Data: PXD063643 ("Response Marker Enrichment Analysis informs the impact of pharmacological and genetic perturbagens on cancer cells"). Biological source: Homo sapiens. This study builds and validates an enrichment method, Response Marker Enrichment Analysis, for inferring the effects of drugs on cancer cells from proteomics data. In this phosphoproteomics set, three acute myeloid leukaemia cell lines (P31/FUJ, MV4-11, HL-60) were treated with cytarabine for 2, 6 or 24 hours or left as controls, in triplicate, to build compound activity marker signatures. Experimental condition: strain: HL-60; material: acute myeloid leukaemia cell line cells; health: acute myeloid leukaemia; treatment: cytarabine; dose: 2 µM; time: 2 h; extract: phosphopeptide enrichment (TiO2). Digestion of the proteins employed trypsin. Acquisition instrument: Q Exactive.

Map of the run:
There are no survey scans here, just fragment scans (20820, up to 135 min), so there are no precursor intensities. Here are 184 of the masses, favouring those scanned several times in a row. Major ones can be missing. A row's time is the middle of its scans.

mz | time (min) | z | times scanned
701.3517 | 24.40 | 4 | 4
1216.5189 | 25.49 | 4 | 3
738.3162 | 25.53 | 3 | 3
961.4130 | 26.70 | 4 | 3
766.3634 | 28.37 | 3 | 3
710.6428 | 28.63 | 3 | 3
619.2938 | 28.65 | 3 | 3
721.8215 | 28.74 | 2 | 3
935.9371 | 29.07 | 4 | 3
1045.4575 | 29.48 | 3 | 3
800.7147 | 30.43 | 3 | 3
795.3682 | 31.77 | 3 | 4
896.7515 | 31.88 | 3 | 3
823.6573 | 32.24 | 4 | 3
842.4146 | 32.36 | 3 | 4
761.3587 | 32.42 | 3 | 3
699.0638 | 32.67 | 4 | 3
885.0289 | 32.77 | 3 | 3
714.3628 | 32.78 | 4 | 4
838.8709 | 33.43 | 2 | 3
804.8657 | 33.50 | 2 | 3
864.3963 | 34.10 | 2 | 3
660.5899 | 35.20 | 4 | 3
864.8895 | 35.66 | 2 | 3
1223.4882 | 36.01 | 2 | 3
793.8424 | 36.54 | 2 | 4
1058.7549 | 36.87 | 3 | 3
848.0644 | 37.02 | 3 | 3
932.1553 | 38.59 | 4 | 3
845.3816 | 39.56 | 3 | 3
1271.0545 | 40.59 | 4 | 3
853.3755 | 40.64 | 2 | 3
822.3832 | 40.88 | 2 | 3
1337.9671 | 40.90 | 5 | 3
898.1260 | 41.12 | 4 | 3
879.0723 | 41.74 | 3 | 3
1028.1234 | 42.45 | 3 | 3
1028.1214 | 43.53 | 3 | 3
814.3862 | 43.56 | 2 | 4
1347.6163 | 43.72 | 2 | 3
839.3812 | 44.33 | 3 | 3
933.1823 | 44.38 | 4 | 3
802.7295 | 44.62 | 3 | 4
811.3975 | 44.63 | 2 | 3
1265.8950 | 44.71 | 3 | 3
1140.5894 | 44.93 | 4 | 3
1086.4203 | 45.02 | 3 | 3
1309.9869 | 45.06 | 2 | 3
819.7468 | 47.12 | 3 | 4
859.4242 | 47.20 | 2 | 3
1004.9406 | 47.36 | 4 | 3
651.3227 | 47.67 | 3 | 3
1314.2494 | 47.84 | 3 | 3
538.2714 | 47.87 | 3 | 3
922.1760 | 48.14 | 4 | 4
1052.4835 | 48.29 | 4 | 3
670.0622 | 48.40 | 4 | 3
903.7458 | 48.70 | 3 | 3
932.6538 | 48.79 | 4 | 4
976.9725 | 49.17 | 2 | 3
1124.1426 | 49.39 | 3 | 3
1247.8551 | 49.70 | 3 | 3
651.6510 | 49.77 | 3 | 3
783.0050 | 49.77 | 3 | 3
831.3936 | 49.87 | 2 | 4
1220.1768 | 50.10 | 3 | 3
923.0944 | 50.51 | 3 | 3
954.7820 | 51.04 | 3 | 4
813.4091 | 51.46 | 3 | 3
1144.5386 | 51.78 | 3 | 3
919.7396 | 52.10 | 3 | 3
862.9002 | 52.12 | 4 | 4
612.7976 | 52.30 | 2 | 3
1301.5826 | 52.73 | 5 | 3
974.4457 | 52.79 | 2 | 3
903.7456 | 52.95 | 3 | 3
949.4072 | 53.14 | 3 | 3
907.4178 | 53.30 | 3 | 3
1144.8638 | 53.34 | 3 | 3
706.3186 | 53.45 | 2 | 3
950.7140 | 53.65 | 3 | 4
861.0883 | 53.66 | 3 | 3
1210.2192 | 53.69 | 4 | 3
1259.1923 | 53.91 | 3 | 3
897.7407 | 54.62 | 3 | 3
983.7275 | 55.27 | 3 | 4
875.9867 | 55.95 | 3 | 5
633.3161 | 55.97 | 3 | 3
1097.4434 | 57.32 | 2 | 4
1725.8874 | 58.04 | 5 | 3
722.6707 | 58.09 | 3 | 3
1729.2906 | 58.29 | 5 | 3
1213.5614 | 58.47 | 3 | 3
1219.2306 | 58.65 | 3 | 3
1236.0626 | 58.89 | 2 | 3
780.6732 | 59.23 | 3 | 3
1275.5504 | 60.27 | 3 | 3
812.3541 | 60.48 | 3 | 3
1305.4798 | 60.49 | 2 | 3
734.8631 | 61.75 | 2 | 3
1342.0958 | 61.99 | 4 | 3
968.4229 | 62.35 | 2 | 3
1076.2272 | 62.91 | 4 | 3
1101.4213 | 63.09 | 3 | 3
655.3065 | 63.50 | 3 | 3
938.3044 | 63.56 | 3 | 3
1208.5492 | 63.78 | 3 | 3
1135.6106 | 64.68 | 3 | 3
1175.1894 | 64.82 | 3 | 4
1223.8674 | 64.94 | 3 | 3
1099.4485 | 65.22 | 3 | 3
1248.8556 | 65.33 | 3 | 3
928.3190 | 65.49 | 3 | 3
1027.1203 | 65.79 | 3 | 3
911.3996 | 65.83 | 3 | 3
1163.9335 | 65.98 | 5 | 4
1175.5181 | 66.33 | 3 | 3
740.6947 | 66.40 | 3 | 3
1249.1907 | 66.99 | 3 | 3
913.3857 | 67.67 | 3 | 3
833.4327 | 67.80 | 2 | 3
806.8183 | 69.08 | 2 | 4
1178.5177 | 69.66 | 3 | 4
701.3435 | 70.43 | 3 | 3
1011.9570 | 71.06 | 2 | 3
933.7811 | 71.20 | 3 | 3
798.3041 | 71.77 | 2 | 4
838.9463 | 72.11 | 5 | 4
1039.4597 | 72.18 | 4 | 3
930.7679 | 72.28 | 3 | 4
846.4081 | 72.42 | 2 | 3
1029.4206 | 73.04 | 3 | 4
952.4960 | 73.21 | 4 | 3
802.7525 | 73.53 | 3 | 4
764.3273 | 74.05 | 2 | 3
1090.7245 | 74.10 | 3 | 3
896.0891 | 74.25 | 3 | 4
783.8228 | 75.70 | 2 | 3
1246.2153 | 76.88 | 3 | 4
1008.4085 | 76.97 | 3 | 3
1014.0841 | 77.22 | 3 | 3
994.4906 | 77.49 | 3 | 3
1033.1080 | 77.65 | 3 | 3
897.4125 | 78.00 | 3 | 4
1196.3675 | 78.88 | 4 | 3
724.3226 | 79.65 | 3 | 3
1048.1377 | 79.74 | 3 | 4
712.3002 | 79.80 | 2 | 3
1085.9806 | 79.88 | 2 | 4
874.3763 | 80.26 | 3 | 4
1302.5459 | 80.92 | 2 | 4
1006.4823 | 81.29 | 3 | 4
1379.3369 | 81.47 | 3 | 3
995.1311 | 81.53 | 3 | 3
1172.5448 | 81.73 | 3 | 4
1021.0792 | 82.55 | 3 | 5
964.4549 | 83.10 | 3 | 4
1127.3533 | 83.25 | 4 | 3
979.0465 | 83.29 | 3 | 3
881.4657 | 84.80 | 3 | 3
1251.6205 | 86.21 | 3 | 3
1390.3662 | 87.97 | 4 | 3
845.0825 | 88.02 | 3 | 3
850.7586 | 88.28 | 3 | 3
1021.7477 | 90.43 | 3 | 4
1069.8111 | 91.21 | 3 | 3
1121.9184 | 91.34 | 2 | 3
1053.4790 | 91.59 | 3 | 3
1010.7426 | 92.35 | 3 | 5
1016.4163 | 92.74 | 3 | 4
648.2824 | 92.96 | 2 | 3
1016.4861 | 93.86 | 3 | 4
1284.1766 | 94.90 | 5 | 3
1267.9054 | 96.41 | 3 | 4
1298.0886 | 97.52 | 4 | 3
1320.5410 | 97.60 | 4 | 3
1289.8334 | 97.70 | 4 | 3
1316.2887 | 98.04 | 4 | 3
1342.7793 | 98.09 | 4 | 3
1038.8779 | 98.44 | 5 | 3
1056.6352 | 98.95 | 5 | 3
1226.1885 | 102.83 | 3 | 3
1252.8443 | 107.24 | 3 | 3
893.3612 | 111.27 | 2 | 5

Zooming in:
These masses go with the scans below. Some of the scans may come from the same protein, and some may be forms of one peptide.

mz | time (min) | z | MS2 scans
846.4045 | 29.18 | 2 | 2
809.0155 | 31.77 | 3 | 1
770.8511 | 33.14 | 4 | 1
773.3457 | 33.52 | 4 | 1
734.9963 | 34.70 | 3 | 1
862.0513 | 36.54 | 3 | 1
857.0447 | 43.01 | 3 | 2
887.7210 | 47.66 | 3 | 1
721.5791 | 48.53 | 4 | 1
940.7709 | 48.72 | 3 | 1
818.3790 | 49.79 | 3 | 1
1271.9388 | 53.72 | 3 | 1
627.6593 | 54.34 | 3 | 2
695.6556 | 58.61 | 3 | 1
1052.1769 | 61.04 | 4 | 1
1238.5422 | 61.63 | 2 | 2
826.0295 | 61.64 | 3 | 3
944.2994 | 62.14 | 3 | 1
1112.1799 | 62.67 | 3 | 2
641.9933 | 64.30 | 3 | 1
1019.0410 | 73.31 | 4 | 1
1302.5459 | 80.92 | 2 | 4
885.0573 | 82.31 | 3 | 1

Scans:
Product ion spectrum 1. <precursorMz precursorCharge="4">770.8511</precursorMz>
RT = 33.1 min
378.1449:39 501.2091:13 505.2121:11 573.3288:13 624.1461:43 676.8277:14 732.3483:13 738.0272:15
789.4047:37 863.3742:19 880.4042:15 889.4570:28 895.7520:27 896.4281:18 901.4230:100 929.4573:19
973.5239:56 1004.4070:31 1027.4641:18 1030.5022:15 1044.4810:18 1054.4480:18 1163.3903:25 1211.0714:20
Peak annotations:
573.3288 → y5+
789.4047 → y7+
929.4573 → y17-H2O++
973.5239 → y9+
1004.4070 → b17++
Best candidate: C[+57.0215]QPKPS[+79.9663]EEAPKC[+57.0215]SQDQGVLASELAQNK picked at isotope +1 [weak, 50%] / C[+57.0215]QPKPSEEAPKC[+57.0215]S[+79.9663]QDQGVLASELAQNK picked at isotope +1 [very weak, 5%]

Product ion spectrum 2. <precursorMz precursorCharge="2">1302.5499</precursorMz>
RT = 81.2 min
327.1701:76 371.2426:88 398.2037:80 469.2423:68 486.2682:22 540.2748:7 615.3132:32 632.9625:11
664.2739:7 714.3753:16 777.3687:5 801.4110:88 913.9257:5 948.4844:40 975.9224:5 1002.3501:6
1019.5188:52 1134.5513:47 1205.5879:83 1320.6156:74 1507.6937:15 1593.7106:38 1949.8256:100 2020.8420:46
Peak annotations: no assignments
Best candidate: unassigned

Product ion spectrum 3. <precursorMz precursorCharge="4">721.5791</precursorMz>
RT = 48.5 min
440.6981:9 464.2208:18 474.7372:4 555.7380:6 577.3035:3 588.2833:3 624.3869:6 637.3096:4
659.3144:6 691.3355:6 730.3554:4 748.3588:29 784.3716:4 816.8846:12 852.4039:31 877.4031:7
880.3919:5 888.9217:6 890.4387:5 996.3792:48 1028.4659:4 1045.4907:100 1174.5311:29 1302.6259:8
Peak annotations:
691.3355 → y7+
730.3554 → y8-H2O+
748.3588 → y8+
784.3716 → b7-H3PO4+
816.8846 → y16++
852.4039 → y17++
877.4031 → y9+
996.3792 → b8+
1028.4659 → y11-NH3+
1045.4907 → y11+
1174.5311 → y12+
1302.6259 → y13+
Best candidate: HLFSS[+79.9663]TENLAAGSWKEPAEGGGLSSDR [very weak, 35%] / HLFS[+79.9663]STENLAAGSWKEPAEGGGLSSDR [very weak, 35%] / HLFSST[+79.9663]ENLAAGSWKEPAEGGGLSSDR [very weak, 20%]

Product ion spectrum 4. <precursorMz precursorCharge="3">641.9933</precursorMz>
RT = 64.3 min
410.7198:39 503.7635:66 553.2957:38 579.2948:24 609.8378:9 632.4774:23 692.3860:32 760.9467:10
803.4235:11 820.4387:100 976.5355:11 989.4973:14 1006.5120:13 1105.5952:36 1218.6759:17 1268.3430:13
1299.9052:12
Peak annotations:
410.7198 → b6++
503.7635 → b7++
553.2957 → b8++
579.2948 → b4+
609.8378 → b9++
692.3860 → b5+
803.4235 → b6-NH3+
820.4387 → b6+
989.4973 → b7-NH3+
1006.5120 → b7+
1105.5952 → b8+
1218.6759 → b9+
Best candidate: [+43.0058]-RHEILQWVLQTDSQQ [weak, 40%]

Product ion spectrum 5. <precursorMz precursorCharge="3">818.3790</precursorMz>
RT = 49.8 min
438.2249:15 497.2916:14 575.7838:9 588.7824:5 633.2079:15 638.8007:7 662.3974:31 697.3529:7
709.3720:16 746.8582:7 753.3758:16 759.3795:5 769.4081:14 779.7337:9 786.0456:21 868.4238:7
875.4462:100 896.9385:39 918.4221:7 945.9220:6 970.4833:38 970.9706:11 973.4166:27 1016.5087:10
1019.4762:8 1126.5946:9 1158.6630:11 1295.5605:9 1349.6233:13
Peak annotations:
438.2249 → y8-H3PO4++
497.2916 → y4+
697.3529 → y14-H3PO4++
709.3720 → y6+
868.4238 → y18-H3PO4++
875.4462 → y8-H3PO4+
896.9385 → y19-H3PO4++
945.9220 → y19++
970.4833 → y20-H3PO4++
973.4166 → y8+
1019.4762 → b11+
1349.6233 → b15-H2O+
Best candidate: QSSIFGGADVGFSGGIPS[+79.9663]PDKGHR [strong, 90%]

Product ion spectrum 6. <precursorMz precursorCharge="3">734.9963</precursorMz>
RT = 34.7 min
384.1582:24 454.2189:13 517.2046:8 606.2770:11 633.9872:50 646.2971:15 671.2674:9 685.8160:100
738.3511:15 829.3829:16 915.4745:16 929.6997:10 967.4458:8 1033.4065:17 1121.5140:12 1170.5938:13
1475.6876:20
Peak annotations:
606.2770 → y5+
915.4745 → y8+
1033.4065 → b9+
1170.5938 → y11+
Best candidate: TPESQPDT[+79.9663]PPGTPLVSQDEK [very weak, 30%] / T[+79.9663]PESQPDTPPGTPLVSQDEK [very weak, 15%] / TPES[+79.9663]QPDTPPGTPLVSQDEK [very weak, 10%]

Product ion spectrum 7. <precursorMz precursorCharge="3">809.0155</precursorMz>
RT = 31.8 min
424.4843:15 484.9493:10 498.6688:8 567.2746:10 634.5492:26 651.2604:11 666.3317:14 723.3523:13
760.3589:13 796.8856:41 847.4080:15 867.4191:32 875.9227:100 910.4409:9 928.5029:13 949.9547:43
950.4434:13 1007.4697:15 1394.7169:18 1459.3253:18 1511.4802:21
Peak annotations:
666.3317 → y13++
723.3523 → y14++
796.8856 → y15++
847.4080 → y16++
875.9227 → y17++
Best candidate: S[+79.9663]SSADFGTFNTSQSHQTASAVSK [very weak, 35%] / SS[+79.9663]SADFGTFNTSQSHQTASAVSK [very weak, 30%] / SSS[+79.9663]ADFGTFNTSQSHQTASAVSK [very weak, 25%]

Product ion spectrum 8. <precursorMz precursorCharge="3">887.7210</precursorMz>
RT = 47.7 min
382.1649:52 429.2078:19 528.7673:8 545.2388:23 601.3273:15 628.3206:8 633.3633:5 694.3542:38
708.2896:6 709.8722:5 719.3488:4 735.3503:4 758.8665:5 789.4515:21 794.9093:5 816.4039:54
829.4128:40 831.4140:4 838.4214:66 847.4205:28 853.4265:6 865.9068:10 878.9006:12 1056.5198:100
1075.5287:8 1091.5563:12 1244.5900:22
Peak annotations:
429.2078 → y4+
528.7673 → y10++
545.2388 → b5-NH3+
628.3206 → internal PQHPPA
694.3542 → y7+
735.3503 → y14++
831.4140 → y8+
1056.5198 → y10+
1244.5900 → y12+
Best candidate: QQAAYYAQTS[+79.9663]PQGMPQHPPAPQGQ [weak, 60%] / QQAAYY[+79.9663]AQTSPQGMPQHPPAPQGQ [very weak, 15%] / QQAAYYAQT[+79.9663]SPQGMPQHPPAPQGQ [very weak, 10%]

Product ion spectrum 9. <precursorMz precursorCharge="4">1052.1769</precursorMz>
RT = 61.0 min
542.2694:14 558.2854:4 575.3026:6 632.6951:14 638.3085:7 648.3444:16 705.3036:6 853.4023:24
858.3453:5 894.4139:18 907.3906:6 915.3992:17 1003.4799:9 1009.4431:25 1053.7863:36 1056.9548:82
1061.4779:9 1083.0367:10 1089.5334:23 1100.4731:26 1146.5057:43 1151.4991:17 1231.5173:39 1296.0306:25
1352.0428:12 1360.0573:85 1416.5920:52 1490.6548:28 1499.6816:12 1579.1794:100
Peak annotations:
648.3444 → y5+
894.4139 → y7+
915.3992 → y16++
1009.4431 → y8+
1056.9548 → y19++
1100.4731 → y20++
1146.5057 → y9+
1360.0573 → y24++
1416.5920 → y25++
1579.1794 → y28++
Best candidate: SQS[+79.9663]AS[+79.9663]VESIPEVLEEC[+57.0215]TSPADHSDSASVHDMDYVNPR [very weak, 20%] / SQS[+79.9663]ASVES[+79.9663]IPEVLEEC[+57.0215]TSPADHSDSASVHDMDYVNPR [very weak, 15%] / SQSAS[+79.9663]VES[+79.9663]IPEVLEEC[+57.0215]TSPADHSDSASVHDMDYVNPR [very weak, 15%] / S[+79.9663]QSAS[+79.9663]VESIPEVLEEC[+57.0215]TSPADHSDSASVHDMDYVNPR [very weak, 15%]

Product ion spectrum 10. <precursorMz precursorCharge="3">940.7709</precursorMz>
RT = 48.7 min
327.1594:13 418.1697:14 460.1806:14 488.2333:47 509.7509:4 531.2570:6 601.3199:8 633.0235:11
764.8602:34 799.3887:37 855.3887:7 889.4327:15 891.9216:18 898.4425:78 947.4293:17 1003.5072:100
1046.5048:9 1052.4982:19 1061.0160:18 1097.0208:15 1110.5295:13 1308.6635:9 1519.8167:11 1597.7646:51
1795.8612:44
Peak annotations:
418.1697 → b4+
488.2333 → y4+
531.2570 → b5+
601.3199 → y5+
799.3887 → y14-H3PO4++
898.4425 → y16-H3PO4++
947.4293 → y16++
1003.5072 → y18-H3PO4++
1046.5048 → y9+
1052.4982 → y18++
1061.0160 → y19-H3PO4++
1597.7646 → y14-H3PO4+
1795.8612 → y16-H3PO4+
Best candidate: SAVC[+57.0215]IADPLPTPS[+79.9663]QEKSQTELPDEK [weak, 50%] / SAVC[+57.0215]IADPLPTPSQEKS[+79.9663]QTELPDEK [very weak, 20%] / SAVC[+57.0215]IADPLPTPSQEKSQT[+79.9663]ELPDEK [very weak, 15%]

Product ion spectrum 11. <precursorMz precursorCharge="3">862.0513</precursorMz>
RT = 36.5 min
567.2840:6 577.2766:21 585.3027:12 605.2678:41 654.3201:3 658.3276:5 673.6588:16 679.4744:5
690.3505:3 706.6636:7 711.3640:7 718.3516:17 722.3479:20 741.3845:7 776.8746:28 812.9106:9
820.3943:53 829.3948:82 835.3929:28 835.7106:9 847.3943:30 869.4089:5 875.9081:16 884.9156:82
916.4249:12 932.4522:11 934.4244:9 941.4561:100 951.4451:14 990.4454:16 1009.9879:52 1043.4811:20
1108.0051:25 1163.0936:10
Peak annotations:
567.2840 → y5-H2O+
577.2766 → a5+
585.3027 → y5+
605.2678 → b5+
654.3201 → y6-H3PO4+
658.3276 → b11++
718.3516 → b6+
722.3479 → b12++
776.8746 → y13-H3PO4++
820.3943 → y14-H3PO4++
829.3948 → parent-H3PO4+++
835.3929 → b14++
847.3943 → b7+
884.9156 → y15-H3PO4++
916.4249 → b8-H2O+
934.4244 → b8+
941.4561 → y16-H3PO4++
951.4451 → b16-H3PO4++
990.4454 → y16++
1009.9879 → y17-H3PO4++
1043.4811 → y9-H3PO4+
1108.0051 → b19-H3PO4++
Best candidate: [-17.0265]-QQDLHLESPQRQPEYS[+79.9663]PESPR [moderate, 80%] / [-17.0265]-QQDLHLESPQRQPEYSPES[+79.9663]PR [very weak, 15%]

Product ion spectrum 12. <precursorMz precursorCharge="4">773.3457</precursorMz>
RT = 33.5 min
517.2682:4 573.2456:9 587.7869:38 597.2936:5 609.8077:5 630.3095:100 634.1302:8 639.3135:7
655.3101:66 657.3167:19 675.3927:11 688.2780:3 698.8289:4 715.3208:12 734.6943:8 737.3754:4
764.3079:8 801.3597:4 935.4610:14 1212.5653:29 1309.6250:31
Peak annotations:
573.2456 → y4+
655.3101 → y11++
657.3167 → b13++
688.2780 → y5+
801.3597 → y6+
1212.5653 → y10+
1309.6250 → y11+
Best candidate: STLESEKPGSPEAAETS[+79.9663]PPSNIIDHC[+57.0215]EK [very weak, 35%] / STLESEKPGS[+79.9663]PEAAETSPPSNIIDHC[+57.0215]EK [very weak, 15%] / STLESEKPGSPEAAET[+79.9663]SPPSNIIDHC[+57.0215]EK [very weak, 5%]

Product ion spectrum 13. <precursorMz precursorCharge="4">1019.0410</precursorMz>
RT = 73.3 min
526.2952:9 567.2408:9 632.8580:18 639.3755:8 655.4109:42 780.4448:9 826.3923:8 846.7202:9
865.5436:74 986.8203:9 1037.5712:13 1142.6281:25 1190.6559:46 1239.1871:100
Peak annotations:
526.2952 → b6+
639.3755 → b7+
655.4109 → y6+
865.5436 → y8+
1037.5712 → b11+
1190.6559 → y22++
1239.1871 → y23++
Best candidate: AAALQALQAQAPTS[+79.9663]PPPPPPPLKAEQEEEGLPLPLANIK [weak, 50%] / AAALQALQAQAPT[+79.9663]SPPPPPPPLKAEQEEEGLPLPLANIK [very weak, 5%]

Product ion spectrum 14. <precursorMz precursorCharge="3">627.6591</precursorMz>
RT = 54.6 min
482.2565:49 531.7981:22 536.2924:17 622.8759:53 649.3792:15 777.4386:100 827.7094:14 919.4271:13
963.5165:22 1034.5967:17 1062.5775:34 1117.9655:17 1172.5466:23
Peak annotations:
482.2565 → b7++
531.7981 → b8++
536.2924 → b4+
649.3792 → b5+
777.4386 → b6+
963.5165 → b7+
1034.5967 → a8+
1062.5775 → b8+
Best candidate: RHEILQWVLQTDSQQ [strong, 90%]

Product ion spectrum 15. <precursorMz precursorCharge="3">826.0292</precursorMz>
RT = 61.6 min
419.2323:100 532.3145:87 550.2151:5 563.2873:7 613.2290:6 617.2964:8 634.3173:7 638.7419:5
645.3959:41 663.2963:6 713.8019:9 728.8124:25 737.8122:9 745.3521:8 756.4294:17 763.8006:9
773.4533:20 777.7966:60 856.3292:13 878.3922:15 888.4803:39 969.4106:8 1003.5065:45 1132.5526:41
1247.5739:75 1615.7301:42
Peak annotations:
419.2323 → y4+
532.3145 → y5+
563.2873 → b5+
617.2964 → b6-NH3+
634.3173 → b6+
645.3959 → y6+
745.3521 → b7-H2O+
756.4294 → y7-NH3+
773.4533 → y7+
878.3922 → b8+
888.4803 → y8+
1003.5065 → y9+
1132.5526 → y10+
1247.5739 → y11+
1615.7301 → y15-H3PO4+
Best candidate: SQLSFAEDIS[+79.9663]ADEDDQILSQGK [very strong, 98%]

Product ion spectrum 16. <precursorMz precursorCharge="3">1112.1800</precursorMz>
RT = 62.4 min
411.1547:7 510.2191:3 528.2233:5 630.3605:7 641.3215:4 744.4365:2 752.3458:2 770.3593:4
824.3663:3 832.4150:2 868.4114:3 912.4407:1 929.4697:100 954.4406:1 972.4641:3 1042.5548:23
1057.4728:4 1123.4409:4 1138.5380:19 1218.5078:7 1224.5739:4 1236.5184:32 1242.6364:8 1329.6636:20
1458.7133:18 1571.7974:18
Peak annotations:
630.3605 → y6+
641.3215 → b7+
770.3593 → b8+
832.4150 → y8+
912.4407 → y9-NH3+
929.4697 → y9+
954.4406 → b19-H3PO4++
1042.5548 → y10+
1123.4409 → b11+
1138.5380 → b12-H3PO4+
1218.5078 → b12-H2O+
1236.5184 → b12+
1242.6364 → y12+
1329.6636 → y13+
1458.7133 → y14+
1571.7974 → y15+
Best candidate: SPGKAEAES[+79.9663]DALPDDTVIESEALPSDIAAEAR [moderate, 70%] / S[+79.9663]PGKAEAESDALPDDTVIESEALPSDIAAEAR [very weak, 20%]

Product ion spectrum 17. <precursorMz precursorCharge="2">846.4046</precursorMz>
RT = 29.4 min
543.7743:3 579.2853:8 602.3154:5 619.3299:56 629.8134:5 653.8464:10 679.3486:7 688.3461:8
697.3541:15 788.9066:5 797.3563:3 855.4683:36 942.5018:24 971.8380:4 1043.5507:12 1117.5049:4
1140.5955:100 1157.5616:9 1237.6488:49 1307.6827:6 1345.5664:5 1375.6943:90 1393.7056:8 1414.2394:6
Peak annotations:
602.3154 → y7+
619.3299 → y13++
653.8464 → y14-H3PO4++
688.3461 → b15-H3PO4++
697.3541 → y15-H3PO4++
855.4683 → y9+
942.5018 → y10+
1043.5507 → y11+
1140.5955 → y12+
1237.6488 → y13+
1375.6943 → b15-H3PO4+
1393.7056 → y15-H3PO4+
Best candidate: TVSS[+79.9663]PPTSPRPGSAATV [strong, 90%] / TVS[+79.9663]SPPTSPRPGSAATV [very weak, 5%]

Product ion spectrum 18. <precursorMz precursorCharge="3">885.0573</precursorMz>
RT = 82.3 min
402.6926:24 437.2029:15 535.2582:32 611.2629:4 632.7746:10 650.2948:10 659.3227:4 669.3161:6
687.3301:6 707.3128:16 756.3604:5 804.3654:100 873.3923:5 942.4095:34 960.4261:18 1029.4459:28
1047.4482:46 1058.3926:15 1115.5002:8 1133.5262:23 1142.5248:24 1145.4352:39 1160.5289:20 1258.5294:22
Peak annotations:
402.6926 → y7++
437.2029 → y8-H3PO4++
535.2582 → y4+
650.2948 → y5+
669.3161 → b8-H2O+
687.3301 → b8+
707.3128 → y6+
756.3604 → b9-H2O+
804.3654 → y7+
873.3923 → y8-H3PO4+
960.4261 → y9-H3PO4+
1047.4482 → y10-H3PO4+
1058.3926 → y9+
1115.5002 → b12-H2O+
1133.5262 → b12+
1145.4352 → y10+
1160.5289 → y11-H3PO4+
1258.5294 → y11+
Best candidate: SESGGLGVSMVEYVLSSS[+79.9663]PGDSC[+57.0215]LR [strong, 85%]

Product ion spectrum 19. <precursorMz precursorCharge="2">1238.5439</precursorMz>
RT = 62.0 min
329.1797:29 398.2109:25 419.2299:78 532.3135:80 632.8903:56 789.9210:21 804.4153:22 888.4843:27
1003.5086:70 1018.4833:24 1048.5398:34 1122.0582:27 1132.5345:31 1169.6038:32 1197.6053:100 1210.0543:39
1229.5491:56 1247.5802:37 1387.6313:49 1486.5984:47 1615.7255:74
Same neutral mass as scan 15, at another charge and at about the same time. Recurring here: scan 15's y4+, y5+, y8+, y9+, y10+ and y11+.
Peak annotations:
329.1797 → b3+
398.2109 → b4-H2O+
419.2299 → y4+
532.3135 → y5+
888.4843 → y8+
1003.5086 → y9+
1132.5345 → y10+
1229.5491 → parent-H2O++
1247.5802 → y11+
1387.6313 → y13-H3PO4+
1615.7255 → y15-H3PO4+
Best candidate: SQLSFAEDIS[+79.9663]ADEDDQILSQGK [strong, 85%]

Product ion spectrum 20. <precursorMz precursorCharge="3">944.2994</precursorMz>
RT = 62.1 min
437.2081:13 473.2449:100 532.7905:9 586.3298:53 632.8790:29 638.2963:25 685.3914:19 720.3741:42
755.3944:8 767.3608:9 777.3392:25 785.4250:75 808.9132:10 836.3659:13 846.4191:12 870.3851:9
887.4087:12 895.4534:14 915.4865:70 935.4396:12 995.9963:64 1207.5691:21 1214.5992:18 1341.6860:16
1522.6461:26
Peak annotations: no assignments
Best candidate: unknown

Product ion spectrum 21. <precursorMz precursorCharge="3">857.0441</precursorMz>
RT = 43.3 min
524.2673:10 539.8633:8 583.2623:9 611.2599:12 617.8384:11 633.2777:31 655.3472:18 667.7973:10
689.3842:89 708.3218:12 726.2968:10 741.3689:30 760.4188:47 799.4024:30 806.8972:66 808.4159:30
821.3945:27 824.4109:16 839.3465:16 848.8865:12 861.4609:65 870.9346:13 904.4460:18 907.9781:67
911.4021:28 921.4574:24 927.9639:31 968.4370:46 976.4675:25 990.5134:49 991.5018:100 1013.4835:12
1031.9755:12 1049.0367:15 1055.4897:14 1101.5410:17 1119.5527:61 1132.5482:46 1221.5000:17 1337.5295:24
Peak annotations:
689.3842 → y7+
708.3218 → b6+
760.4188 → y8+
821.3945 → b7+
861.4609 → y9+
904.4460 → b8-CH4SO+
968.4370 → b8+
990.5134 → y10+
1055.4897 → b9+
1101.5410 → y11-H2O+
1119.5527 → y11+
Best candidate: SFSKEELM[+15.9949]SS[+79.9663]DLEETAGSTSIPK [weak, 55%] / SFSKEELM[+15.9949]S[+79.9663]SDLEETAGSTSIPK [very weak, 35%]

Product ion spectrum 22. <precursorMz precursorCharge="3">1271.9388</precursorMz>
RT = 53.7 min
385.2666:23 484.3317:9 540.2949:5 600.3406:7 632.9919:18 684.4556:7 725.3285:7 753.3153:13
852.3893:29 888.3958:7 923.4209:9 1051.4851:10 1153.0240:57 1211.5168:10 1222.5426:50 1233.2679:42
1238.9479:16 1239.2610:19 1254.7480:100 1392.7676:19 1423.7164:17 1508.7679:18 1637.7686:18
Peak annotations:
484.3317 → y4+
725.3285 → a7+
753.3153 → b7+
852.3893 → b8+
923.4209 → b9+
1051.4851 → b10+
1153.0240 → b22++
1238.9479 → parent-H3PO4+++
1254.7480 → y12+
1508.7679 → y14+
1637.7686 → b16+
Best candidate: NTAAEEHVAQGDATLEHSTNLDSS[+79.9663]PSLSSVTVVPLR picked at isotope +1 [weak, 50%] / NTAAEEHVAQGDATLEHSTNLDS[+79.9663]SPSLSSVTVVPLR picked at isotope +1 [very weak, 5%]

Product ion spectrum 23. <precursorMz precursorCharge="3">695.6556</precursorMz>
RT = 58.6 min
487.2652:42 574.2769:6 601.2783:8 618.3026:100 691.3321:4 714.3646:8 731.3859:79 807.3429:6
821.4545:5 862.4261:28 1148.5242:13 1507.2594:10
Peak annotations:
487.2652 → y4+
601.2783 → y5-NH3+
618.3026 → y5+
714.3646 → y6-NH3+
731.3859 → y6+
862.4261 → y7+
1148.5242 → y10+
Best candidate: LLSNS[+79.9663]QTLGNDMLMNTPR [very weak, 35%] / LLS[+79.9663]NSQTLGNDMLMNTPR [very weak, 30%] / LLSNSQT[+79.9663]LGNDMLMNTPR [very weak, 25%]

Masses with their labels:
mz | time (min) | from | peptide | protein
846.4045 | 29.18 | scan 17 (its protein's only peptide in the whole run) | TVSS[+79.9663]PPTSPRPGSAATV (site uncertain) | SRP72 (rests on one peptide)
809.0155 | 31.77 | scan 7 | S[+79.9663]SSADFGTFNTSQSHQTASAVSK (site uncertain) | AGFG1
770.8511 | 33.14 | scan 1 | C[+57.0215]QPKPS[+79.9663]EEAPKC[+57.0215]SQDQGVLASELAQNK picked at isotope +1 (uncertain) | CCDC86, if the peptide is right
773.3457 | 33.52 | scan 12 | STLESEKPGSPEAAETS[+79.9663]PPSNIIDHC[+57.0215]EK (only a guess) | RSF1, if the peptide is right
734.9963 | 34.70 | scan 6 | TPESQPDT[+79.9663]PPGTPLVSQDEK (only a guess) | PNKP, if the peptide is right
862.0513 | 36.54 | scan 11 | [-17.0265]-QQDLHLESPQRQPEYS[+79.9663]PESPR (site uncertain) | CCDC86
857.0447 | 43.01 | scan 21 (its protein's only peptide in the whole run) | SFSKEELM[+15.9949]SS[+79.9663]DLEETAGSTSIPK (site uncertain) | NOP56 (rests on one peptide)
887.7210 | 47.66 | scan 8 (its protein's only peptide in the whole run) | QQAAYYAQTS[+79.9663]PQGMPQHPPAPQGQ (site uncertain) | FUBP1 (rests on one peptide)
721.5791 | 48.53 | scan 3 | HLFSS[+79.9663]TENLAAGSWKEPAEGGGLSSDR (site uncertain) | RAB11FIP1
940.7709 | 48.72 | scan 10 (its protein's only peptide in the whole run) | SAVC[+57.0215]IADPLPTPS[+79.9663]QEKSQTELPDEK (site uncertain) | POP1 (rests on one peptide)
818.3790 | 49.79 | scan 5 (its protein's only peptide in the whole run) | QSSIFGGADVGFSGGIPS[+79.9663]PDKGHR | UVRAG (rests on one peptide)
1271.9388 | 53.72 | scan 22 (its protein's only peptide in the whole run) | NTAAEEHVAQGDATLEHSTNLDSS[+79.9663]PSLSSVTVVPLR picked at isotope +1 (uncertain) | BOD1L1, if the peptide is right (rests on one peptide)
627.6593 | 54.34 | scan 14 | RHEILQWVLQTDSQQ | LRRC59
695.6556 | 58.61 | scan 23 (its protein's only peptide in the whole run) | LLSNS[+79.9663]QTLGNDMLMNTPR (site uncertain) | TIPIN (rests on one peptide)
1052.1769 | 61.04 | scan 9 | SQS[+79.9663]AS[+79.9663]VESIPEVLEEC[+57.0215]TSPADHSDSASVHDMDYVNPR (only a guess) | GBF1, if the peptide is right
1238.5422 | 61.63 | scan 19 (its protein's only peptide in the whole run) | SQLSFAEDIS[+79.9663]ADEDDQILSQGK | RRP1B (rests on one peptide)
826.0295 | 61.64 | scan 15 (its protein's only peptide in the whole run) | SQLSFAEDIS[+79.9663]ADEDDQILSQGK | RRP1B (rests on one peptide)
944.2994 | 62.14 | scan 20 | unlabelled | -
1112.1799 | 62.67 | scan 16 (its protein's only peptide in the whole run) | SPGKAEAES[+79.9663]DALPDDTVIESEALPSDIAAEAR (site uncertain) | DDX24 (rests on one peptide)
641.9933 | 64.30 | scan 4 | [+43.0058]-RHEILQWVLQTDSQQ (only a guess) | LRRC59, if the peptide is right
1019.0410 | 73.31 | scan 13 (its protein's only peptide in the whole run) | AAALQALQAQAPTS[+79.9663]PPPPPPPLKAEQEEEGLPLPLANIK (uncertain) | ZNF579, if the peptide is right (rests on one peptide)
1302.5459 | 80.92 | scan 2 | unlabelled | -
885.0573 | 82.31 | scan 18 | SESGGLGVSMVEYVLSSS[+79.9663]PGDSC[+57.0215]LR | PUM1